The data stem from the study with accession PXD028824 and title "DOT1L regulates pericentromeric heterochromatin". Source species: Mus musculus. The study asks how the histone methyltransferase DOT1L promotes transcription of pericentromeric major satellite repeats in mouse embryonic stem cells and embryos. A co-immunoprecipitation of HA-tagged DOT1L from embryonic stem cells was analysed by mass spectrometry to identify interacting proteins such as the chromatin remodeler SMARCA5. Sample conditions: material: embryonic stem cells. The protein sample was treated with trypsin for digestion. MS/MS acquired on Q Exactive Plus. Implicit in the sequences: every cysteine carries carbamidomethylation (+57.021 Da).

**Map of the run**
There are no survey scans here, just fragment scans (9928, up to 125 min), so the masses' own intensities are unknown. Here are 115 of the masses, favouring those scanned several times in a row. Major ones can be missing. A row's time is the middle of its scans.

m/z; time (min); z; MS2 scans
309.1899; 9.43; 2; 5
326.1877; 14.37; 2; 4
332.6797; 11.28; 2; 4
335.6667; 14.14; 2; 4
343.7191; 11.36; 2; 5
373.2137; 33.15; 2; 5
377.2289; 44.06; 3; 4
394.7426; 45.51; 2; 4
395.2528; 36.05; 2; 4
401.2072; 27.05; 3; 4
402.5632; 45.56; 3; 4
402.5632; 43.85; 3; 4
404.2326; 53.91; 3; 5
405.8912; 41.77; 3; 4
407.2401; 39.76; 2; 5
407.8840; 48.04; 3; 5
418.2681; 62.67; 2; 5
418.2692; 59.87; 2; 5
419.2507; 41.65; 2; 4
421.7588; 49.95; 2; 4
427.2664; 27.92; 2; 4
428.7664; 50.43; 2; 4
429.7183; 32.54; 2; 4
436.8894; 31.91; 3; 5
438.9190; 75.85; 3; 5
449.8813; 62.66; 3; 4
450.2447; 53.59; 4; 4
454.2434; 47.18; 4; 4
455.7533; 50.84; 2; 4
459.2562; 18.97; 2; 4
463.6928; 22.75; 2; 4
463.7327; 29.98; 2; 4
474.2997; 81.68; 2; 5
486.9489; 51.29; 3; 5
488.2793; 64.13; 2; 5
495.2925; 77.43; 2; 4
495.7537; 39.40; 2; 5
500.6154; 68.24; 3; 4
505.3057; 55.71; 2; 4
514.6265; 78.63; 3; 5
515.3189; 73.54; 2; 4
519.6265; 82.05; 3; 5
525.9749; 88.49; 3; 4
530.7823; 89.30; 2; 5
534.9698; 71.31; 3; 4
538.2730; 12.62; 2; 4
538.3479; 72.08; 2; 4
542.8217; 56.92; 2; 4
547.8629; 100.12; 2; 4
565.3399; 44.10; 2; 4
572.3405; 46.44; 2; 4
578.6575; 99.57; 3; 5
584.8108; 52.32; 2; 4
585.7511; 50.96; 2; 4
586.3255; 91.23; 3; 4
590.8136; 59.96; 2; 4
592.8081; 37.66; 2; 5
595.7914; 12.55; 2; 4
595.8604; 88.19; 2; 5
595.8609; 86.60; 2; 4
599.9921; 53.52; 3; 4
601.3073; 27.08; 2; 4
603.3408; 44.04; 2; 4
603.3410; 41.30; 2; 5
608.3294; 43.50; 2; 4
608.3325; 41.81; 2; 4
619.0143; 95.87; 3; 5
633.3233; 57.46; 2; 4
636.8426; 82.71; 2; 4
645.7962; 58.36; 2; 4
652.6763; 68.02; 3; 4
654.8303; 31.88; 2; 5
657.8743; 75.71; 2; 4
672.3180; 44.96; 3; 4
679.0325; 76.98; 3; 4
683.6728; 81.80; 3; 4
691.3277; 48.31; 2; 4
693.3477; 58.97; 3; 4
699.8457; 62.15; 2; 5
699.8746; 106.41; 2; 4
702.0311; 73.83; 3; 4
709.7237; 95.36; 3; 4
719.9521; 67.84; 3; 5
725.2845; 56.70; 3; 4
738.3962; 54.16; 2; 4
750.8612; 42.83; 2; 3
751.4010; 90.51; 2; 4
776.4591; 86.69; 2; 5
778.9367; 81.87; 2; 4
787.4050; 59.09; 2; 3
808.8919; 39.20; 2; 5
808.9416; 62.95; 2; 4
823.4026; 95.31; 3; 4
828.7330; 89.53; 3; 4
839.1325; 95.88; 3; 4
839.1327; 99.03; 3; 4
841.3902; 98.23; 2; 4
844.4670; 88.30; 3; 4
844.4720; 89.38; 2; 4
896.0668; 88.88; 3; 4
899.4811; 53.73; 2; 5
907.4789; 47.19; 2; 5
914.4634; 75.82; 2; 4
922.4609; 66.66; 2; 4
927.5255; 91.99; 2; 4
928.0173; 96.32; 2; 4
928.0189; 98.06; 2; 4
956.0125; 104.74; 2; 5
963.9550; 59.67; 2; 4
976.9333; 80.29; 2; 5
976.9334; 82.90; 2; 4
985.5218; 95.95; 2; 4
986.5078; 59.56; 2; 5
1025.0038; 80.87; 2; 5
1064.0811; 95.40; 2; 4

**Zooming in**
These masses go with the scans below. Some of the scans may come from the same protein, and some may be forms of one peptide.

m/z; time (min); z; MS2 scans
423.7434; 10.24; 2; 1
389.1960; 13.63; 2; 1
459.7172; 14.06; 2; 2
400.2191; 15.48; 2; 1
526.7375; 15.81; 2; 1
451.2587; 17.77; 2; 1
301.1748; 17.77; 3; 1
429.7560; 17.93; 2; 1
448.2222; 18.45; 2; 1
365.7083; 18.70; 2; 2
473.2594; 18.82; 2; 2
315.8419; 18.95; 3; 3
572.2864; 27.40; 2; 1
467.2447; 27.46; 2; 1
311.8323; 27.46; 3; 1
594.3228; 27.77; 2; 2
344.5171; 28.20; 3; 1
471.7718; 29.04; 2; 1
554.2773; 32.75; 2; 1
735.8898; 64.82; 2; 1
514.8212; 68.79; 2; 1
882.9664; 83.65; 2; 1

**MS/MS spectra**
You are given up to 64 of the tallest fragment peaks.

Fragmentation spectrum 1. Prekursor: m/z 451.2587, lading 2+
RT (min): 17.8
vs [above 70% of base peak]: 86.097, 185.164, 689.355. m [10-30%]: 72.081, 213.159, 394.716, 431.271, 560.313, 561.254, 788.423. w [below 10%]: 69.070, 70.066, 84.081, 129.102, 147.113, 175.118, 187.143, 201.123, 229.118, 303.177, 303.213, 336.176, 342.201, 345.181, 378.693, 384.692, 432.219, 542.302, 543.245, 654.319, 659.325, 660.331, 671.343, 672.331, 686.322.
Peak annotations: {"y1+ +K": 147.113, "y2+ +R": 303.213, "y3+ +Q": 431.271, "y4+ +E": 560.313, "y5+ +E": 689.355, "y5++": 345.181, "y6+ +V": 788.423, "y6++": 394.716, "b2+ +IV": 213.159, "b3+ +E": 342.201, "y1-H2O+": 129.102, "y4-H2O+": 542.302, "y5-H2O+": 671.343, "y5-NH3+": 672.331, "y5-H2O++": 336.176, "a2+": 185.164, "VE-CO internal": 201.123, "VE internal": 229.118, "immonium V": 72.081, "immonium K-NH3": 84.081, "immonium L/I": 86.097}
Leading candidate: IVEEQRK
Chance of being right: 99%

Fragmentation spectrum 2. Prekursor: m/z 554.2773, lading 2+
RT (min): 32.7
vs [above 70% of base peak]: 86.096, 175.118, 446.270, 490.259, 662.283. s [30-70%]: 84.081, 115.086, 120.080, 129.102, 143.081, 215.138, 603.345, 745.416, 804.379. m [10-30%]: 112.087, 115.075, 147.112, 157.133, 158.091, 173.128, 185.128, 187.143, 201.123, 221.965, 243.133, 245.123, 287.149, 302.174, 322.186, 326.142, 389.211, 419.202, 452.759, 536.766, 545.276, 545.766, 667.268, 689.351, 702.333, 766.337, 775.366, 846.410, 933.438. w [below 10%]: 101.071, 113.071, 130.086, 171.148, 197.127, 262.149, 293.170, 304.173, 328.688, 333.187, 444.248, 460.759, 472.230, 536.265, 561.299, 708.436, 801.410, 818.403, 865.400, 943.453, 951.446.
Peak annotations: {"y1+ +R": 175.118, "y2+ +S": 262.149, "y3+ +A": 333.187, "y4+ +L": 446.270, "y5+ +D": 561.299, "y6+ +Q": 689.351, "y7+ +D": 804.379, "b2+ +FR": 304.173, "b3+ +D": 419.202, "b5+ +QD": 662.283, "b6+ +L": 775.366, "b7+ +A": 846.410, "b8+ +S": 933.438, "y1-NH3+": 158.091, "y2-NH3+": 245.123, "y8-NH3+": 943.453, "y8-NH3++": 472.230, "b2-NH3+": 287.149, "p-H2O++": 545.276, "p-NH3++": 545.766, "LA-CO internal": 157.133, "LA internal": 185.128, "immonium L/I": 86.096, "immonium Q": 101.071, "immonium R-NH3": 112.087, "immonium F": 120.080}
Leading candidate: FRDQDLASR
Chance of being right: 90%

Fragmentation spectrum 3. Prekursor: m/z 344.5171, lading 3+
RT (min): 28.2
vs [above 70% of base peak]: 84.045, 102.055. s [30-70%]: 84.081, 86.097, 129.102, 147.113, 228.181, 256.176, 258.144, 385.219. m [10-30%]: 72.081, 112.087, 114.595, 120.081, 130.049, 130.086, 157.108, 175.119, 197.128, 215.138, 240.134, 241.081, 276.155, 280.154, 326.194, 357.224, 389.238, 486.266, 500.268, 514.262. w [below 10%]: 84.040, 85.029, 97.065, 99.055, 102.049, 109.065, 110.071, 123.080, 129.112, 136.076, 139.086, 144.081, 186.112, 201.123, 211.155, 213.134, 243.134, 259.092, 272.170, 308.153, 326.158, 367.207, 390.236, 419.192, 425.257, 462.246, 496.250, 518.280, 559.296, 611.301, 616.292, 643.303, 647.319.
Peak annotations: {"y1+ +K": 147.113, "y2+ +E": 276.155, "y3+ +L": 389.238, "y4+ +E": 518.280, "y5+ +E": 647.319, "b2+ +RV": 256.176, "b3+ +E": 385.219, "b4+ +E": 514.262, "b5+ +E": 643.303, "y1-H2O+": 129.102, "y1-NH3+": 130.086, "y2-H2O+": 258.144, "y4-H2O+": 500.268, "b2-NH3++": 120.081, "b3-H2O+": 367.207, "b4-H2O+": 496.250, "a1+": 129.112, "a2+": 228.181, "a3+": 357.224, "a4+": 486.266, "EL-CO internal": 215.138, "EE-H2O internal": 241.081, "EL internal": 243.134, "EE internal": 259.092, "immonium V": 72.081, "immonium E-H2O": 84.045, "immonium K-NH3": 84.081, "immonium L/I": 86.097, "immonium E": 102.055, "immonium R-NH3": 112.087}
Leading candidate: RVEEELEK
Chance of being right: 99%

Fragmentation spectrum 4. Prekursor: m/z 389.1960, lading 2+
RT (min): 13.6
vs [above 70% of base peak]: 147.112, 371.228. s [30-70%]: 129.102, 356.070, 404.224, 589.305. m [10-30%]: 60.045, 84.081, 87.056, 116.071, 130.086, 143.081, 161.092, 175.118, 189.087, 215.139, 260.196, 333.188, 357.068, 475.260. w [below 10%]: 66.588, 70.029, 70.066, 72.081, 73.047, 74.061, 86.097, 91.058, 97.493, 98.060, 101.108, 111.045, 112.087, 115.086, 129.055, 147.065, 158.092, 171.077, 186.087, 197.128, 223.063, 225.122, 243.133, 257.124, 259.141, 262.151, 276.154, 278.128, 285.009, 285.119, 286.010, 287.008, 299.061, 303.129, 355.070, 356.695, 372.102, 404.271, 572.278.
Peak annotations: {"y1+ +R": 175.118, "y2+ +S": 262.151, "y3+ +A": 333.188, "y4+ +A": 404.224, "y5+ +A": 475.260, "y6+ +N": 589.305, "b2+ +ST": 189.087, "b3+ +N": 303.129, "y1-NH3+": 158.092, "y6-NH3+": 572.278, "b2-H2O+": 171.077, "b3-H2O+": 285.119, "a1+": 60.045, "a2+": 161.092, "NAA internal": 257.124, "immonium T": 74.061, "immonium N": 87.056, "immonium R-NH3": 112.087}
Leading candidate: STNAAASR
Chance of being right: 99%

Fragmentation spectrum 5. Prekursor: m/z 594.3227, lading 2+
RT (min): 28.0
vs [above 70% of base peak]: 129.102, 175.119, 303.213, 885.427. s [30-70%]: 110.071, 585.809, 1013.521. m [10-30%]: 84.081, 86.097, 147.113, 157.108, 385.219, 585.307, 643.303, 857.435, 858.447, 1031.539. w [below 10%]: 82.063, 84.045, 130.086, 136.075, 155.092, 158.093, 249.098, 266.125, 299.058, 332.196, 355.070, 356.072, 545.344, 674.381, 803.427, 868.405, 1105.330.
Against scan 3, this peptide measures about 156.10 Da heavier. Recurring here: that scan's b3+ and b5+. Shifted by that mass: that scan's y1+ to 303.213 (y2+ here), y3+ to 545.344 (y4+ here), y4+ to 674.381 (y5+ here), y5+ to 803.427 (y6+ here).
Peak annotations: {"y1+ +R": 175.119, "y2+ +K": 303.213, "y4+ +LE": 545.344, "y5+ +E": 674.381, "y6+ +E": 803.427, "y8+ +VE": 1031.539, "b3+ +RVE": 385.219, "b5+ +EE": 643.303, "b7+ +LE": 885.427, "b8+ +K": 1013.521, "y1-H2O+": 157.108, "y1-NH3+": 158.093, "b7-NH3+": 868.405, "a7+": 857.435, "p-NH3++": 585.809, "immonium E-H2O": 84.045, "immonium K-NH3": 84.081, "immonium L/I": 86.097}
Leading candidate: RVEEELEKR
Chance of being right: 99%

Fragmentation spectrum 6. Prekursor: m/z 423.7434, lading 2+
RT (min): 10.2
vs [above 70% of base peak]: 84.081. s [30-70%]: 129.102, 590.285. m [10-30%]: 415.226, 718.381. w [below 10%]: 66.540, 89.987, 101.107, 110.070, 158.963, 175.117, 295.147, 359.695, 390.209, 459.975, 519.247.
Peak annotations: {"y1+ +R": 175.117, "y3+ +NT": 390.209, "y4+ +E": 519.247, "y5+ +A": 590.285, "y6+ +K": 718.381, "y6++": 359.695, "a1+": 101.107, "p-NH3++": 415.226, "immonium K-NH3": 84.081}
Leading candidate: KKAENTR
Chance of being right: 99%

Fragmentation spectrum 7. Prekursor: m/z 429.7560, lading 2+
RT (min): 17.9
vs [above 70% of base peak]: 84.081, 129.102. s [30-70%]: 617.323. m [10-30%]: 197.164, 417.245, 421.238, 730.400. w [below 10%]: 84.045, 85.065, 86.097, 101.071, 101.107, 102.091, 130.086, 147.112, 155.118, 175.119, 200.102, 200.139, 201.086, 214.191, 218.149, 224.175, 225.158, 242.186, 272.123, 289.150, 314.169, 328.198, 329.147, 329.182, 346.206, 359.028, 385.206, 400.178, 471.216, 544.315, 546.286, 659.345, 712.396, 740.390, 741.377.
Peak annotations: {"y1+ +K": 147.112, "y2+ +A": 218.149, "y3+ +Q": 346.206, "y4+ +A": 417.245, "y5+ +E": 546.286, "y6+ +A": 617.323, "y7+ +I": 730.400, "b2+ +KI": 242.186, "b7+": 712.396, "y1-H2O+": 129.102, "y1-NH3+": 130.086, "y2-H2O+": 200.139, "y3-H2O+": 328.198, "y3-NH3+": 329.182, "b2-H2O+": 224.175, "b2-NH3+": 225.158, "a1+": 101.107, "a2+": 214.191, "p-NH3++": 421.238, "AEA internal": 272.123, "IAE internal": 314.169, "EAQ internal": 329.147, "IAEA internal": 385.206, "AEAQ internal": 400.178, "immonium E-H2O": 84.045, "immonium K-NH3": 84.081, "immonium L/I": 86.097, "immonium Q": 101.071}
Leading candidate: KIAEAQAK
Chance of being right: 99%

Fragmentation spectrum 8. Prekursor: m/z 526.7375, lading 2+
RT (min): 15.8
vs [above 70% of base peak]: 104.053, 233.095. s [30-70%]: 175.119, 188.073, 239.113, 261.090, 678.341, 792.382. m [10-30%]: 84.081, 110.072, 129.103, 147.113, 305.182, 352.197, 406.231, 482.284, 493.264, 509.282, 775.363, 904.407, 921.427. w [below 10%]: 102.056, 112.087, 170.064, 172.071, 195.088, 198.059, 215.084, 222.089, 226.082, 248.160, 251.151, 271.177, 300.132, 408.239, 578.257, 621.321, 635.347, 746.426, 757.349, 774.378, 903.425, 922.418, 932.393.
Peak annotations: {"y1+ +K": 147.113, "y2+ +T": 248.160, "y3+ +G": 305.182, "y4+ +T": 406.231, "y5+ +S": 493.264, "y6+ +Q": 621.321, "y7+ +G": 678.341, "y8+ +N": 792.382, "y9+ +E": 921.427, "b2+ +ME": 261.090, "y1-H2O+": 129.103, "y8-H2O+": 774.378, "y8-NH3+": 775.363, "y9-NH3+": 904.407, "a2+": 233.095, "NG internal": 172.071, "NGQ internal": 300.132, "immonium K-NH3": 84.081, "immonium E": 102.056, "immonium M": 104.053}
Leading candidate: MENGQSTGTK
Chance of being right: 99%

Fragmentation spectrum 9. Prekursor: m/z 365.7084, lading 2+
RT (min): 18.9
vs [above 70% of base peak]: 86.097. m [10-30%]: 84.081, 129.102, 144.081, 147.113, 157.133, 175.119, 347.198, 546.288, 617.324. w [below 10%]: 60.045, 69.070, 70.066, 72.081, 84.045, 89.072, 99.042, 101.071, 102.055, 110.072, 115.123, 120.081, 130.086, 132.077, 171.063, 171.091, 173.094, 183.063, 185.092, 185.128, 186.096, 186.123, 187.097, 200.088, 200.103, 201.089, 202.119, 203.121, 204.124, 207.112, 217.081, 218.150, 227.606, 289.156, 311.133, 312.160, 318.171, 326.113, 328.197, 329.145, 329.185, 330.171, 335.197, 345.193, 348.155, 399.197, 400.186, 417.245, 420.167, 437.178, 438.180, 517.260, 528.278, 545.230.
Compared with scan 7, the neutral mass is about 128.10 Da lighter. The peaks in common include scan 7's y1+, y2+, y4+, y5+ and y6+.
Peak annotations: {"y1+ +K": 147.113, "y2+ +A": 218.150, "y4+ +AQ": 417.245, "y5+ +E": 546.288, "y6+ +A": 617.324, "b2+ +IA": 185.128, "y1-H2O+": 129.102, "y1-NH3+": 130.086, "y3-H2O+": 328.197, "y3-NH3+": 329.185, "y5-H2O+": 528.278, "a2+": 157.133, "AQ internal": 200.103, "AE internal": 201.089, "EAQ-H2O internal": 311.133, "EAQ internal": 329.145, "immonium E-H2O": 84.045, "immonium K-NH3": 84.081, "immonium L/I": 86.097, "immonium Q": 101.071, "immonium E": 102.055}
Leading candidate: IAEAQAK
Chance of being right: 98%

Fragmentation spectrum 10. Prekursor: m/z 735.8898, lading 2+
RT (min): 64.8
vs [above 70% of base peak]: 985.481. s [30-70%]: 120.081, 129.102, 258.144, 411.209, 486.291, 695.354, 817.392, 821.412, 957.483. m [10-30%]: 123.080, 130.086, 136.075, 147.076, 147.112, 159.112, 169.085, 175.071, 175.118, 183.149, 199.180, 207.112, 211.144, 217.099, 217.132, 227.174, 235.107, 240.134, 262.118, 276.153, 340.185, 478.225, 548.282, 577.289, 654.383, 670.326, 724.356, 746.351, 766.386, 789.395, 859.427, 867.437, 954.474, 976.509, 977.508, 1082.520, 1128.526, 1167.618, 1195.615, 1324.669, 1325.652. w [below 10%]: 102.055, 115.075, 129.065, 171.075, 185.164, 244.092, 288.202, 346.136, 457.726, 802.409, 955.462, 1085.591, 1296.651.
Peak annotations: {"y1+ +K": 147.112, "y2+ +E": 276.153, "y4+ +PI": 486.291, "b9+": 985.481, "b10+ +P": 1082.520, "b11+ +I": 1195.615, "b12+ +E": 1324.669, "y1-H2O+": 129.102, "y1-NH3+": 130.086, "y2-H2O+": 258.144, "a9+": 957.483, "a11+": 1167.618, "PIE internal": 340.185, "immonium E": 102.055, "immonium F": 120.081}
Leading candidate: QAFHSKSAQPIEK
Chance of being right: 30%

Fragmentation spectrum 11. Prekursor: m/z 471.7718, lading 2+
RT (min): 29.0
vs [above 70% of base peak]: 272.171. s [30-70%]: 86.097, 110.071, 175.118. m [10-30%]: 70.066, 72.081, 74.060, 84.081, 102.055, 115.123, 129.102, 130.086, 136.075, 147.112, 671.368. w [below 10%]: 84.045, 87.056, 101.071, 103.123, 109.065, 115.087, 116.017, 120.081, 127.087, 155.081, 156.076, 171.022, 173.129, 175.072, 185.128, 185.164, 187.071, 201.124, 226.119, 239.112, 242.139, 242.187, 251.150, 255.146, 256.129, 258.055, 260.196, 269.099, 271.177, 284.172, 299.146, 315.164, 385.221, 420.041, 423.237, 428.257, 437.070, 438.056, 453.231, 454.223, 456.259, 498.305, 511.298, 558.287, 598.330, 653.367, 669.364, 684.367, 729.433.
Peak annotations: {"y1+ +R": 175.118, "y2+ +P": 272.171, "b2+ +IS": 201.124, "b3+ +N": 315.164, "b4+ +L": 428.257, "b6+ +KD": 671.368, "y2-NH3+": 255.146, "b6-H2O+": 653.367, "a2+": 173.129, "immonium P": 70.066, "immonium K-NH3": 84.081, "immonium L/I": 86.097, "immonium N": 87.056}
Leading candidate: ISNLKDPR
Chance of being right: 95%

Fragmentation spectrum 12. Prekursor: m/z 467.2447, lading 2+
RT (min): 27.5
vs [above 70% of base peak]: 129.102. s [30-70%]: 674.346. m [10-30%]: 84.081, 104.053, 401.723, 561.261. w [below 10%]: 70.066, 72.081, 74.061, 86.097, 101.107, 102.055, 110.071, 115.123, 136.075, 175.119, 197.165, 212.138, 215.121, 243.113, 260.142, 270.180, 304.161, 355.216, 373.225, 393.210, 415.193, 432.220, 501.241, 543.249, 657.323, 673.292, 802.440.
Peak annotations: {"y1+ +R": 175.119, "y2+ +E": 304.161, "y3+ +Q": 432.220, "y4+ +E": 561.261, "y5+ +L": 674.346, "y6+ +K": 802.440, "y6++": 401.723, "b2+ +MK": 260.142, "b3+ +L": 373.225, "y3-NH3+": 415.193, "y4-H2O+": 543.249, "y5-NH3+": 657.323, "y6-NH3++": 393.210, "b2-NH3+": 243.113, "b3-H2O+": 355.216, "immonium K-NH3": 84.081, "immonium L/I": 86.097, "immonium K": 101.107, "immonium E": 102.055, "immonium M": 104.053}
Leading candidate: MKLEQER
Chance of being right: 99%

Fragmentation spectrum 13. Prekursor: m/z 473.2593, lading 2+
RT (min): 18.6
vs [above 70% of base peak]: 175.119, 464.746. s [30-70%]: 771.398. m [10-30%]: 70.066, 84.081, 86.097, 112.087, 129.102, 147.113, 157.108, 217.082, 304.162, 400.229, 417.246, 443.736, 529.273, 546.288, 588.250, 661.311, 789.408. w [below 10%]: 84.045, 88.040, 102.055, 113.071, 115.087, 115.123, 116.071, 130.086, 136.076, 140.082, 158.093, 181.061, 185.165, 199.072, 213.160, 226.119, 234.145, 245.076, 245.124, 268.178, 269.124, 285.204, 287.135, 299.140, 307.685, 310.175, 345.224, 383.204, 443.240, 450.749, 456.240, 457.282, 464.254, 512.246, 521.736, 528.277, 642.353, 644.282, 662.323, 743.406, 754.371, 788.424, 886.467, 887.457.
Peak annotations: {"y1+ +R": 175.119, "y2+ +E": 304.162, "y3+ +I": 417.246, "y4+ +E": 546.288, "y5+ +D": 661.311, "y6+ +K": 789.408, "b2+ +RK": 285.204, "b3+ +D": 400.229, "b4+ +E": 529.273, "b5+ +I": 642.353, "b6+ +E": 771.398, "y1-H2O+": 157.108, "y1-NH3+": 158.093, "y2-NH3+": 287.135, "y4-H2O+": 528.277, "y5-NH3+": 644.282, "b2-NH3+": 268.178, "b3-NH3+": 383.204, "b4-NH3+": 512.246, "b6-NH3+": 754.371, "a6+": 743.406, "p-H2O++": 464.254, "p-NH3++": 464.746, "DE-CO internal": 217.082, "DE internal": 245.076, "immonium E-H2O": 84.045, "immonium K-NH3": 84.081, "immonium L/I": 86.097, "immonium D": 88.040, "immonium E": 102.055, "immonium R-NH3": 112.087}
Leading candidate: RKDEIER
Chance of being right: 99%

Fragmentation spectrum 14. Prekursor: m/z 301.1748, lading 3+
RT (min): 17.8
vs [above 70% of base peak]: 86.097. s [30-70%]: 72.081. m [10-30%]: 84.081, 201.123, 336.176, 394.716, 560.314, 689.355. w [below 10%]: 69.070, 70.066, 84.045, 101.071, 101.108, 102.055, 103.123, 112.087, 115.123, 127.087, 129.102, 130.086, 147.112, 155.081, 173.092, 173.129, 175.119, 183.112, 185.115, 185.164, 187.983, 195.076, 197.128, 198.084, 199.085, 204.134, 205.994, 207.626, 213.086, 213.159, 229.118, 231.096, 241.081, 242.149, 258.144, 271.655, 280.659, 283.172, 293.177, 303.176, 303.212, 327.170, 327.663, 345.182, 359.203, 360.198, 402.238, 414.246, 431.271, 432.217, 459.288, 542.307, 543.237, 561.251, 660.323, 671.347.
The same neutral mass as scan 1, in a different charge state and at about the same time. Recurring here: scan 1's b2+, y1+, y2+, y3+, y4+, y5+, y5++ and y6++.
Peak annotations: {"y1+ +K": 147.112, "y2+ +R": 303.212, "y3+ +Q": 431.271, "y4+ +E": 560.314, "y4++": 280.659, "y5+ +E": 689.355, "y5++": 345.182, "y6++ +V": 394.716, "b2+ +IV": 213.159, "y1-H2O+": 129.102, "y1-NH3+": 130.086, "y3-NH3+": 414.246, "y3-NH3++": 207.626, "y4-H2O+": 542.307, "y4-H2O++": 271.655, "y5-H2O+": 671.347, "y5-H2O++": 336.176, "a2+": 185.164, "VE-CO internal": 201.123, "VE internal": 229.118, "immonium V": 72.081, "immonium E-H2O": 84.045, "immonium K-NH3": 84.081, "immonium L/I": 86.097, "immonium Q": 101.071, "immonium K": 101.108, "immonium E": 102.055, "immonium R-NH3": 112.087}
Leading candidate: IVEEQRK
Chance of being right: 99%

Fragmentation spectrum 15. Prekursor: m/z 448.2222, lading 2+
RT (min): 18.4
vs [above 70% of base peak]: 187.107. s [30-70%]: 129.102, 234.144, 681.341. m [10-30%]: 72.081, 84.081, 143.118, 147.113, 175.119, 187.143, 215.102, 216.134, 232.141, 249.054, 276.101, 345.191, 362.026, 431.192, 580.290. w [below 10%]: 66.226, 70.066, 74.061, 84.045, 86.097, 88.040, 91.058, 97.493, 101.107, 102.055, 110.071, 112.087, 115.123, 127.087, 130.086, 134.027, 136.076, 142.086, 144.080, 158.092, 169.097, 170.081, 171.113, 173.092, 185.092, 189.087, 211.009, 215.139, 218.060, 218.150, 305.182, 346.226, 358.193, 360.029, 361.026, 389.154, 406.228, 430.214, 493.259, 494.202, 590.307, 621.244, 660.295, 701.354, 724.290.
Peak annotations: {"y1+ +K": 147.113, "y2+ +A": 218.150, "y3+ +S": 305.182, "y4+ +T": 406.228, "y5+ +S": 493.259, "y6+ +S": 580.290, "y7+ +T": 681.341, "b2+ +DV": 215.102, "y1-H2O+": 129.102, "y1-NH3+": 130.086, "a1+": 88.040, "a2+": 187.107, "immonium V": 72.081, "immonium T": 74.061, "immonium K-NH3": 84.081, "immonium K": 101.107}
Leading candidate: DVTSSTSAK
Chance of being right: 99%

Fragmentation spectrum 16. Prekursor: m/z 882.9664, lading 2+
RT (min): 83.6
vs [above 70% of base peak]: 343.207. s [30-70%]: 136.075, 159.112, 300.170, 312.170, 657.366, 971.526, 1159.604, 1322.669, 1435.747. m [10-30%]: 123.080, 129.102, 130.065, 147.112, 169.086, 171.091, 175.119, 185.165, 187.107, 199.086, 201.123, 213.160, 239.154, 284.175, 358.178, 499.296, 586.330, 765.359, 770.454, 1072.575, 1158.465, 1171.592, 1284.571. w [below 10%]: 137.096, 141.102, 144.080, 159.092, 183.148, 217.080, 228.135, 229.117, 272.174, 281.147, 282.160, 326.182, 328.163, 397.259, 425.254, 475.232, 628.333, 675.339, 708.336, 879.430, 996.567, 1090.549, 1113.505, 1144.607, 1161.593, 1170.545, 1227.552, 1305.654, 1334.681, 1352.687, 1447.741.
Peak annotations: {"y1+ +R": 175.119, "y7+": 971.526, "b5+": 499.296, "b6+ +S": 586.330, "b7+ +A": 657.366, "y9-H2O+": 1161.593, "y11-H2O+": 1305.654, "b4-NH3+": 425.254, "b13-H2O+": 1435.747}
Leading candidate: SQLLGSAHEVQRFHR
Chance of being right: 90%

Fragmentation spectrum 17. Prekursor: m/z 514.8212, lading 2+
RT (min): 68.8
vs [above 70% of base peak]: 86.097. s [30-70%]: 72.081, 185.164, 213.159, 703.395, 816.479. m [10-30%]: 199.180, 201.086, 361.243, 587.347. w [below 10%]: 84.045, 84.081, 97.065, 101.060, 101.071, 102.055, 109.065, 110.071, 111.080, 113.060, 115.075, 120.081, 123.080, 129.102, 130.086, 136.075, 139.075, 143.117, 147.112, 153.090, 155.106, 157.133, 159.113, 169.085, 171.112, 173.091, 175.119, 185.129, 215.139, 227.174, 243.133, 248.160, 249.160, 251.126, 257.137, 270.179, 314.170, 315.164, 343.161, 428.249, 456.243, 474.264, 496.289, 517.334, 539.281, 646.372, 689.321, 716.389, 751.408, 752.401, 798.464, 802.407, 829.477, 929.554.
Peak annotations: {"y1+ +K": 147.112, "y2+ +T": 248.160, "y3+ +L": 361.243, "y5+ +GV": 517.334, "y6+ +E": 646.372, "y7+ +G": 703.395, "y8+ +I": 816.479, "y9+ +L": 929.554, "b2+ +VL": 213.159, "y1-H2O+": 129.102, "y1-NH3+": 130.086, "y8-H2O+": 798.464, "a2+": 185.164, "IG-CO internal": 143.117, "IG internal": 171.112, "LI-CO internal": 199.180, "LT internal": 215.139, "LI internal": 227.174, "GVL internal": 270.179, "GEGV internal": 343.161, "immonium V": 72.081, "immonium E-H2O": 84.045, "immonium K-NH3": 84.081, "immonium L/I": 86.097, "immonium E": 102.055}
Leading candidate: VLIGEGVLTK
Chance of being right: 95%

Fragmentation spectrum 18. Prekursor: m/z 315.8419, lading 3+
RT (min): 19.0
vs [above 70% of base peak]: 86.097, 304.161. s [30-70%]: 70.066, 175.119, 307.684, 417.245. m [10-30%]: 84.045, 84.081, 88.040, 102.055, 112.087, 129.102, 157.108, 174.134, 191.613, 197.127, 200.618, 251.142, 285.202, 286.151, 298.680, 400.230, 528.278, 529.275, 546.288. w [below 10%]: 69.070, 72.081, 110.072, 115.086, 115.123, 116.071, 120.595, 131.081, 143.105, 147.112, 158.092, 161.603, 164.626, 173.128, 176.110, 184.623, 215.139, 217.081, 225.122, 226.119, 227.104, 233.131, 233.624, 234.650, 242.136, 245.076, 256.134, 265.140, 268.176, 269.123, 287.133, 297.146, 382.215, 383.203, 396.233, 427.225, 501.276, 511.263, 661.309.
Same neutral mass as scan 13, at another charge and at about the same time. The peaks in common include scan 13's b2+, b3+, b4+, y1+, y2+, y3+, y4+ and y5+.
Peak annotations: {"y1+ +R": 175.119, "y2+ +E": 304.161, "y3+ +I": 417.245, "y4+ +E": 546.288, "y5+ +D": 661.309, "b2+ +RK": 285.202, "b2++": 143.105, "b3+ +D": 400.230, "b3++": 200.618, "b4+ +E": 529.275, "b4++": 265.140, "y1-H2O+": 157.108, "y1-NH3+": 158.092, "y2-H2O+": 286.151, "y2-NH3+": 287.133, "y4-H2O+": 528.278, "b2-NH3+": 268.176, "b3-H2O+": 382.215, "b3-NH3+": 383.203, "b3-H2O++": 191.613, "b4-H2O+": 511.263, "b4-H2O++": 256.134, "a4+": 501.276, "DE-CO internal": 217.081, "DE internal": 245.076, "immonium E-H2O": 84.045, "immonium K-NH3": 84.081, "immonium L/I": 86.097, "immonium D": 88.040, "immonium E": 102.055, "immonium R-NH3": 112.087}
Leading candidate: RKDEIER
Chance of being right: 99%

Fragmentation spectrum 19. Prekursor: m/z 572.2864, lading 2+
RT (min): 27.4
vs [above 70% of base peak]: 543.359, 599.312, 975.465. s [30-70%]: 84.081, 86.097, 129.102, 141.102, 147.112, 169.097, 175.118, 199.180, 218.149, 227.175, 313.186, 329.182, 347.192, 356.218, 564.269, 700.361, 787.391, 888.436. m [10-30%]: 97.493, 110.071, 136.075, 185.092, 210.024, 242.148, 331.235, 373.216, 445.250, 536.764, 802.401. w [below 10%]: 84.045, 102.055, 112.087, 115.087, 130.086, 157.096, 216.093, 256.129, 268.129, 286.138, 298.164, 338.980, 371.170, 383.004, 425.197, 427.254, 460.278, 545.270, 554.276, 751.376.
Peak annotations: {"y1+ +R": 175.118, "y3+ +PT": 373.216, "y5+ +PE": 599.312, "y6+ +T": 700.361, "y7+ +S": 787.391, "y8+ +T": 888.436, "y9+ +S": 975.465, "y10++ +P": 536.764, "b2+ +AP": 169.097, "b3+ +S": 256.129, "a2+": 141.102, "PST-H2O internal": 268.129, "PST internal": 286.138, "immonium E-H2O": 84.045, "immonium E": 102.055, "immonium R-NH3": 112.087}
Leading candidate: APSTSTPEPTR
Chance of being right: 99%

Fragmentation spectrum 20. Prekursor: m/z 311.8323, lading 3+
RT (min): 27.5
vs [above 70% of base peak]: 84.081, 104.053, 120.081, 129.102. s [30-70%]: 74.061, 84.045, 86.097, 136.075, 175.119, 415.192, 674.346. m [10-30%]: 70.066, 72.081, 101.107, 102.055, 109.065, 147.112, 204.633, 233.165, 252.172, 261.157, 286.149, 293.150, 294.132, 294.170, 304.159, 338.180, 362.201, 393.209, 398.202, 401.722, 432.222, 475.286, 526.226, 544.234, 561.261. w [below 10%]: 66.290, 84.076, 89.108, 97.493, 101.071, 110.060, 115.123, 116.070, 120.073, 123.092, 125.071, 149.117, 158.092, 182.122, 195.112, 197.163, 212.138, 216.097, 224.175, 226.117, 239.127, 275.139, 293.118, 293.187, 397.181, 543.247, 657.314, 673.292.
Same neutral mass as scan 12, at another charge and at about the same time. Shared peaks include that scan's y1+, y2+, y3+, y4+, y5+ and y6++.
Peak annotations: {"y1+ +R": 175.119, "y2+ +E": 304.159, "y3+ +Q": 432.222, "y4+ +E": 561.261, "y5+ +L": 674.346, "y6++ +K": 401.722, "y1-NH3+": 158.092, "y2-H2O+": 286.149, "y3-NH3+": 415.192, "y4-H2O+": 543.247, "y4-NH3+": 544.234, "y5-NH3+": 657.314, "y6-NH3++": 393.209, "immonium E-H2O": 84.045, "immonium K-NH3": 84.081, "immonium L/I": 86.097, "immonium Q": 101.071, "immonium K": 101.107, "immonium E": 102.055, "immonium M": 104.053}
Leading candidate: MKLEQER
Chance of being right: 99%

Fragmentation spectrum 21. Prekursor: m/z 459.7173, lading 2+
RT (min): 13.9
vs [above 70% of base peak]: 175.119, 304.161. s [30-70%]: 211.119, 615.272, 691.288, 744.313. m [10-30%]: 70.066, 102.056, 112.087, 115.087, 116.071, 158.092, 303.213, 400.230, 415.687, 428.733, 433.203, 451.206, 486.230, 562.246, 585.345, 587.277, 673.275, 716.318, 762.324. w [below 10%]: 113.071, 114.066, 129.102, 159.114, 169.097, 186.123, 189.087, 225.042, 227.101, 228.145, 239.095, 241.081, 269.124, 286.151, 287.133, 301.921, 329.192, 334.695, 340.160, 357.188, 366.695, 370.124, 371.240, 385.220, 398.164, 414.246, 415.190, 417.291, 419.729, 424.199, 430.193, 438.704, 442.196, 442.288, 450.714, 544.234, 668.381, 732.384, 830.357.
Peak annotations: {"y1+ +R": 175.119, "y2+ +E": 304.161, "y3+ +E": 433.203, "y4+ +E": 562.246, "y5+ +E": 691.288, "y6++ +R": 424.199, "b2+ +AR": 228.145, "b3+ +E": 357.188, "b4+ +E": 486.230, "b5+ +E": 615.272, "b6+ +E": 744.313, "y1-NH3+": 158.092, "y2-H2O+": 286.151, "y2-NH3+": 287.133, "y3-H2O+": 415.190, "y4-H2O+": 544.234, "y5-H2O+": 673.275, "y6-NH3+": 830.357, "y6-NH3++": 415.687, "b2-NH3+": 211.119, "b3-NH3+": 340.160, "a3+": 329.192, "a5+": 587.277, "a6+": 716.318, "p-H2O++": 450.714, "p-NH3++": 451.206, "immonium E": 102.056, "immonium R-NH3": 112.087}
Leading candidate: AREEEER
Chance of being right: 99%

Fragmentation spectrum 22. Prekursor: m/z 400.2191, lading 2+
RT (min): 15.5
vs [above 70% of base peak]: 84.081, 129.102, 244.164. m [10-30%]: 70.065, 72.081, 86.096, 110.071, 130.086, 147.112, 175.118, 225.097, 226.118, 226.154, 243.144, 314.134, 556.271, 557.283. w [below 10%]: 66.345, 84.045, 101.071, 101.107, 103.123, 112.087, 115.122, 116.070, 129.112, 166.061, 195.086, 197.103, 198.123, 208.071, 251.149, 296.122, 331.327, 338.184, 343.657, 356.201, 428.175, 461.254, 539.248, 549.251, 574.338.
Peak annotations: {"y1+ +K": 147.112, "y2+ +P": 244.164, "b2+ +KN": 243.144, "b5+ +PTD": 556.271, "y1-H2O+": 129.102, "y1-NH3+": 130.086, "y2-H2O+": 226.154, "b2-NH3+": 226.118, "b5-NH3+": 539.248, "a1+": 101.107, "PTD-H2O internal": 296.122, "PTD internal": 314.134, "NPTD internal": 428.175, "immonium P": 70.065, "immonium K-NH3": 84.081}
Leading candidate: KNPTDPK
Chance of being right: 80%

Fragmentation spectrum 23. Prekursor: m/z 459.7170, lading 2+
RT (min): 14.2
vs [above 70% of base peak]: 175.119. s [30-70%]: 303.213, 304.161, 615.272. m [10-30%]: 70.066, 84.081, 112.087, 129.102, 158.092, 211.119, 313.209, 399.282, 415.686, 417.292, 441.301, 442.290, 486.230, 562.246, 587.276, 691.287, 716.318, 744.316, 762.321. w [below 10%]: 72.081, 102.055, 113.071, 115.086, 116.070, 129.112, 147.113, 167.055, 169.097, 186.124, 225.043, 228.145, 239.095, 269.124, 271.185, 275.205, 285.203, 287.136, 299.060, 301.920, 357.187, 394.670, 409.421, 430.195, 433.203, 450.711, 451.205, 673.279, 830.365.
The same precursor as scan 21 and at about the same time. The peaks in common include scan 21's b4+, b5+, b6+, y1+, y2+, y3+, y4+ and y5+.
Peak annotations: {"y1+ +R": 175.119, "y2+ +E": 304.161, "y3+ +E": 433.203, "y4+ +E": 562.246, "y5+ +E": 691.287, "b2+ +AR": 228.145, "b3+ +E": 357.187, "b4+ +E": 486.230, "b5+ +E": 615.272, "b6+ +E": 744.316, "y1-NH3+": 158.092, "y2-NH3+": 287.136, "y5-H2O+": 673.279, "y6-NH3+": 830.365, "y6-NH3++": 415.686, "b2-NH3+": 211.119, "a5+": 587.276, "a6+": 716.318, "p-H2O++": 450.711, "p-NH3++": 451.205, "immonium E": 102.055, "immonium R-NH3": 112.087, "immonium R": 129.112}
Leading candidate: AREEEER
Chance of being right: 99%

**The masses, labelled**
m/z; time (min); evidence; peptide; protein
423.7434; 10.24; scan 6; KKAENTR; Cacybp
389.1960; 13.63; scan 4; STNAAASR; Arglu1
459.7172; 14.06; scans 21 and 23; AREEEER; Arglu1 (or a close relative)
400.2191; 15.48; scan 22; KNPTDPK (uncertain); Lbr, if the peptide is right
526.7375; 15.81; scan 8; MENGQSTGTK; Puf60
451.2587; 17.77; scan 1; IVEEQRK; Arglu1 (or a close relative)
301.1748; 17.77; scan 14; IVEEQRK; Arglu1 (or a close relative)
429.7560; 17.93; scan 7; KIAEAQAK; Arglu1
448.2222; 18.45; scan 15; DVTSSTSAK; UPF0688 protein C1orf174 homolog (Q80WR5)
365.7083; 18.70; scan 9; IAEAQAK; Arglu1
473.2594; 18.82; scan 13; RKDEIER; Arglu1
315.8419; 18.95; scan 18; RKDEIER; Arglu1
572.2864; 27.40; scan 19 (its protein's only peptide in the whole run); APSTSTPEPTR; Enah (rests on one peptide)
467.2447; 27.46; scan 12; MKLEQER; Arglu1
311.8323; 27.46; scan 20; MKLEQER; Arglu1
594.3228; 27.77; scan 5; RVEEELEKR; Arglu1
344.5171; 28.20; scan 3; RVEEELEK; Arglu1
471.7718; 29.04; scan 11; ISNLKDPR; Tcea3
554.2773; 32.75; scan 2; FRDQDLASR; Luc7l2
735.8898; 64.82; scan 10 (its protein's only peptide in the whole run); QAFHSKSAQPIEK (only a guess); Cdk6, if the peptide is right (rests on one peptide)
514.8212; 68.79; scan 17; VLIGEGVLTK; Plekhf2 (or a close relative)
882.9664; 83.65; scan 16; SQLLGSAHEVQRFHR; Sptan1

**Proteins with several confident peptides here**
- Scans 1, 3, 4, 5, 7, 9, 12, 13, 14, 18, 20, 21 and 23: 9 peptides of Arginine and glutamate-rich protein 1 (Arglu1, Q3UL36). These scans cover residues 60-67, 139-153, 187-193, 209-216, 224-230 and 236-242 of its 271 residues. 2 of the peptides could also come from a close relative.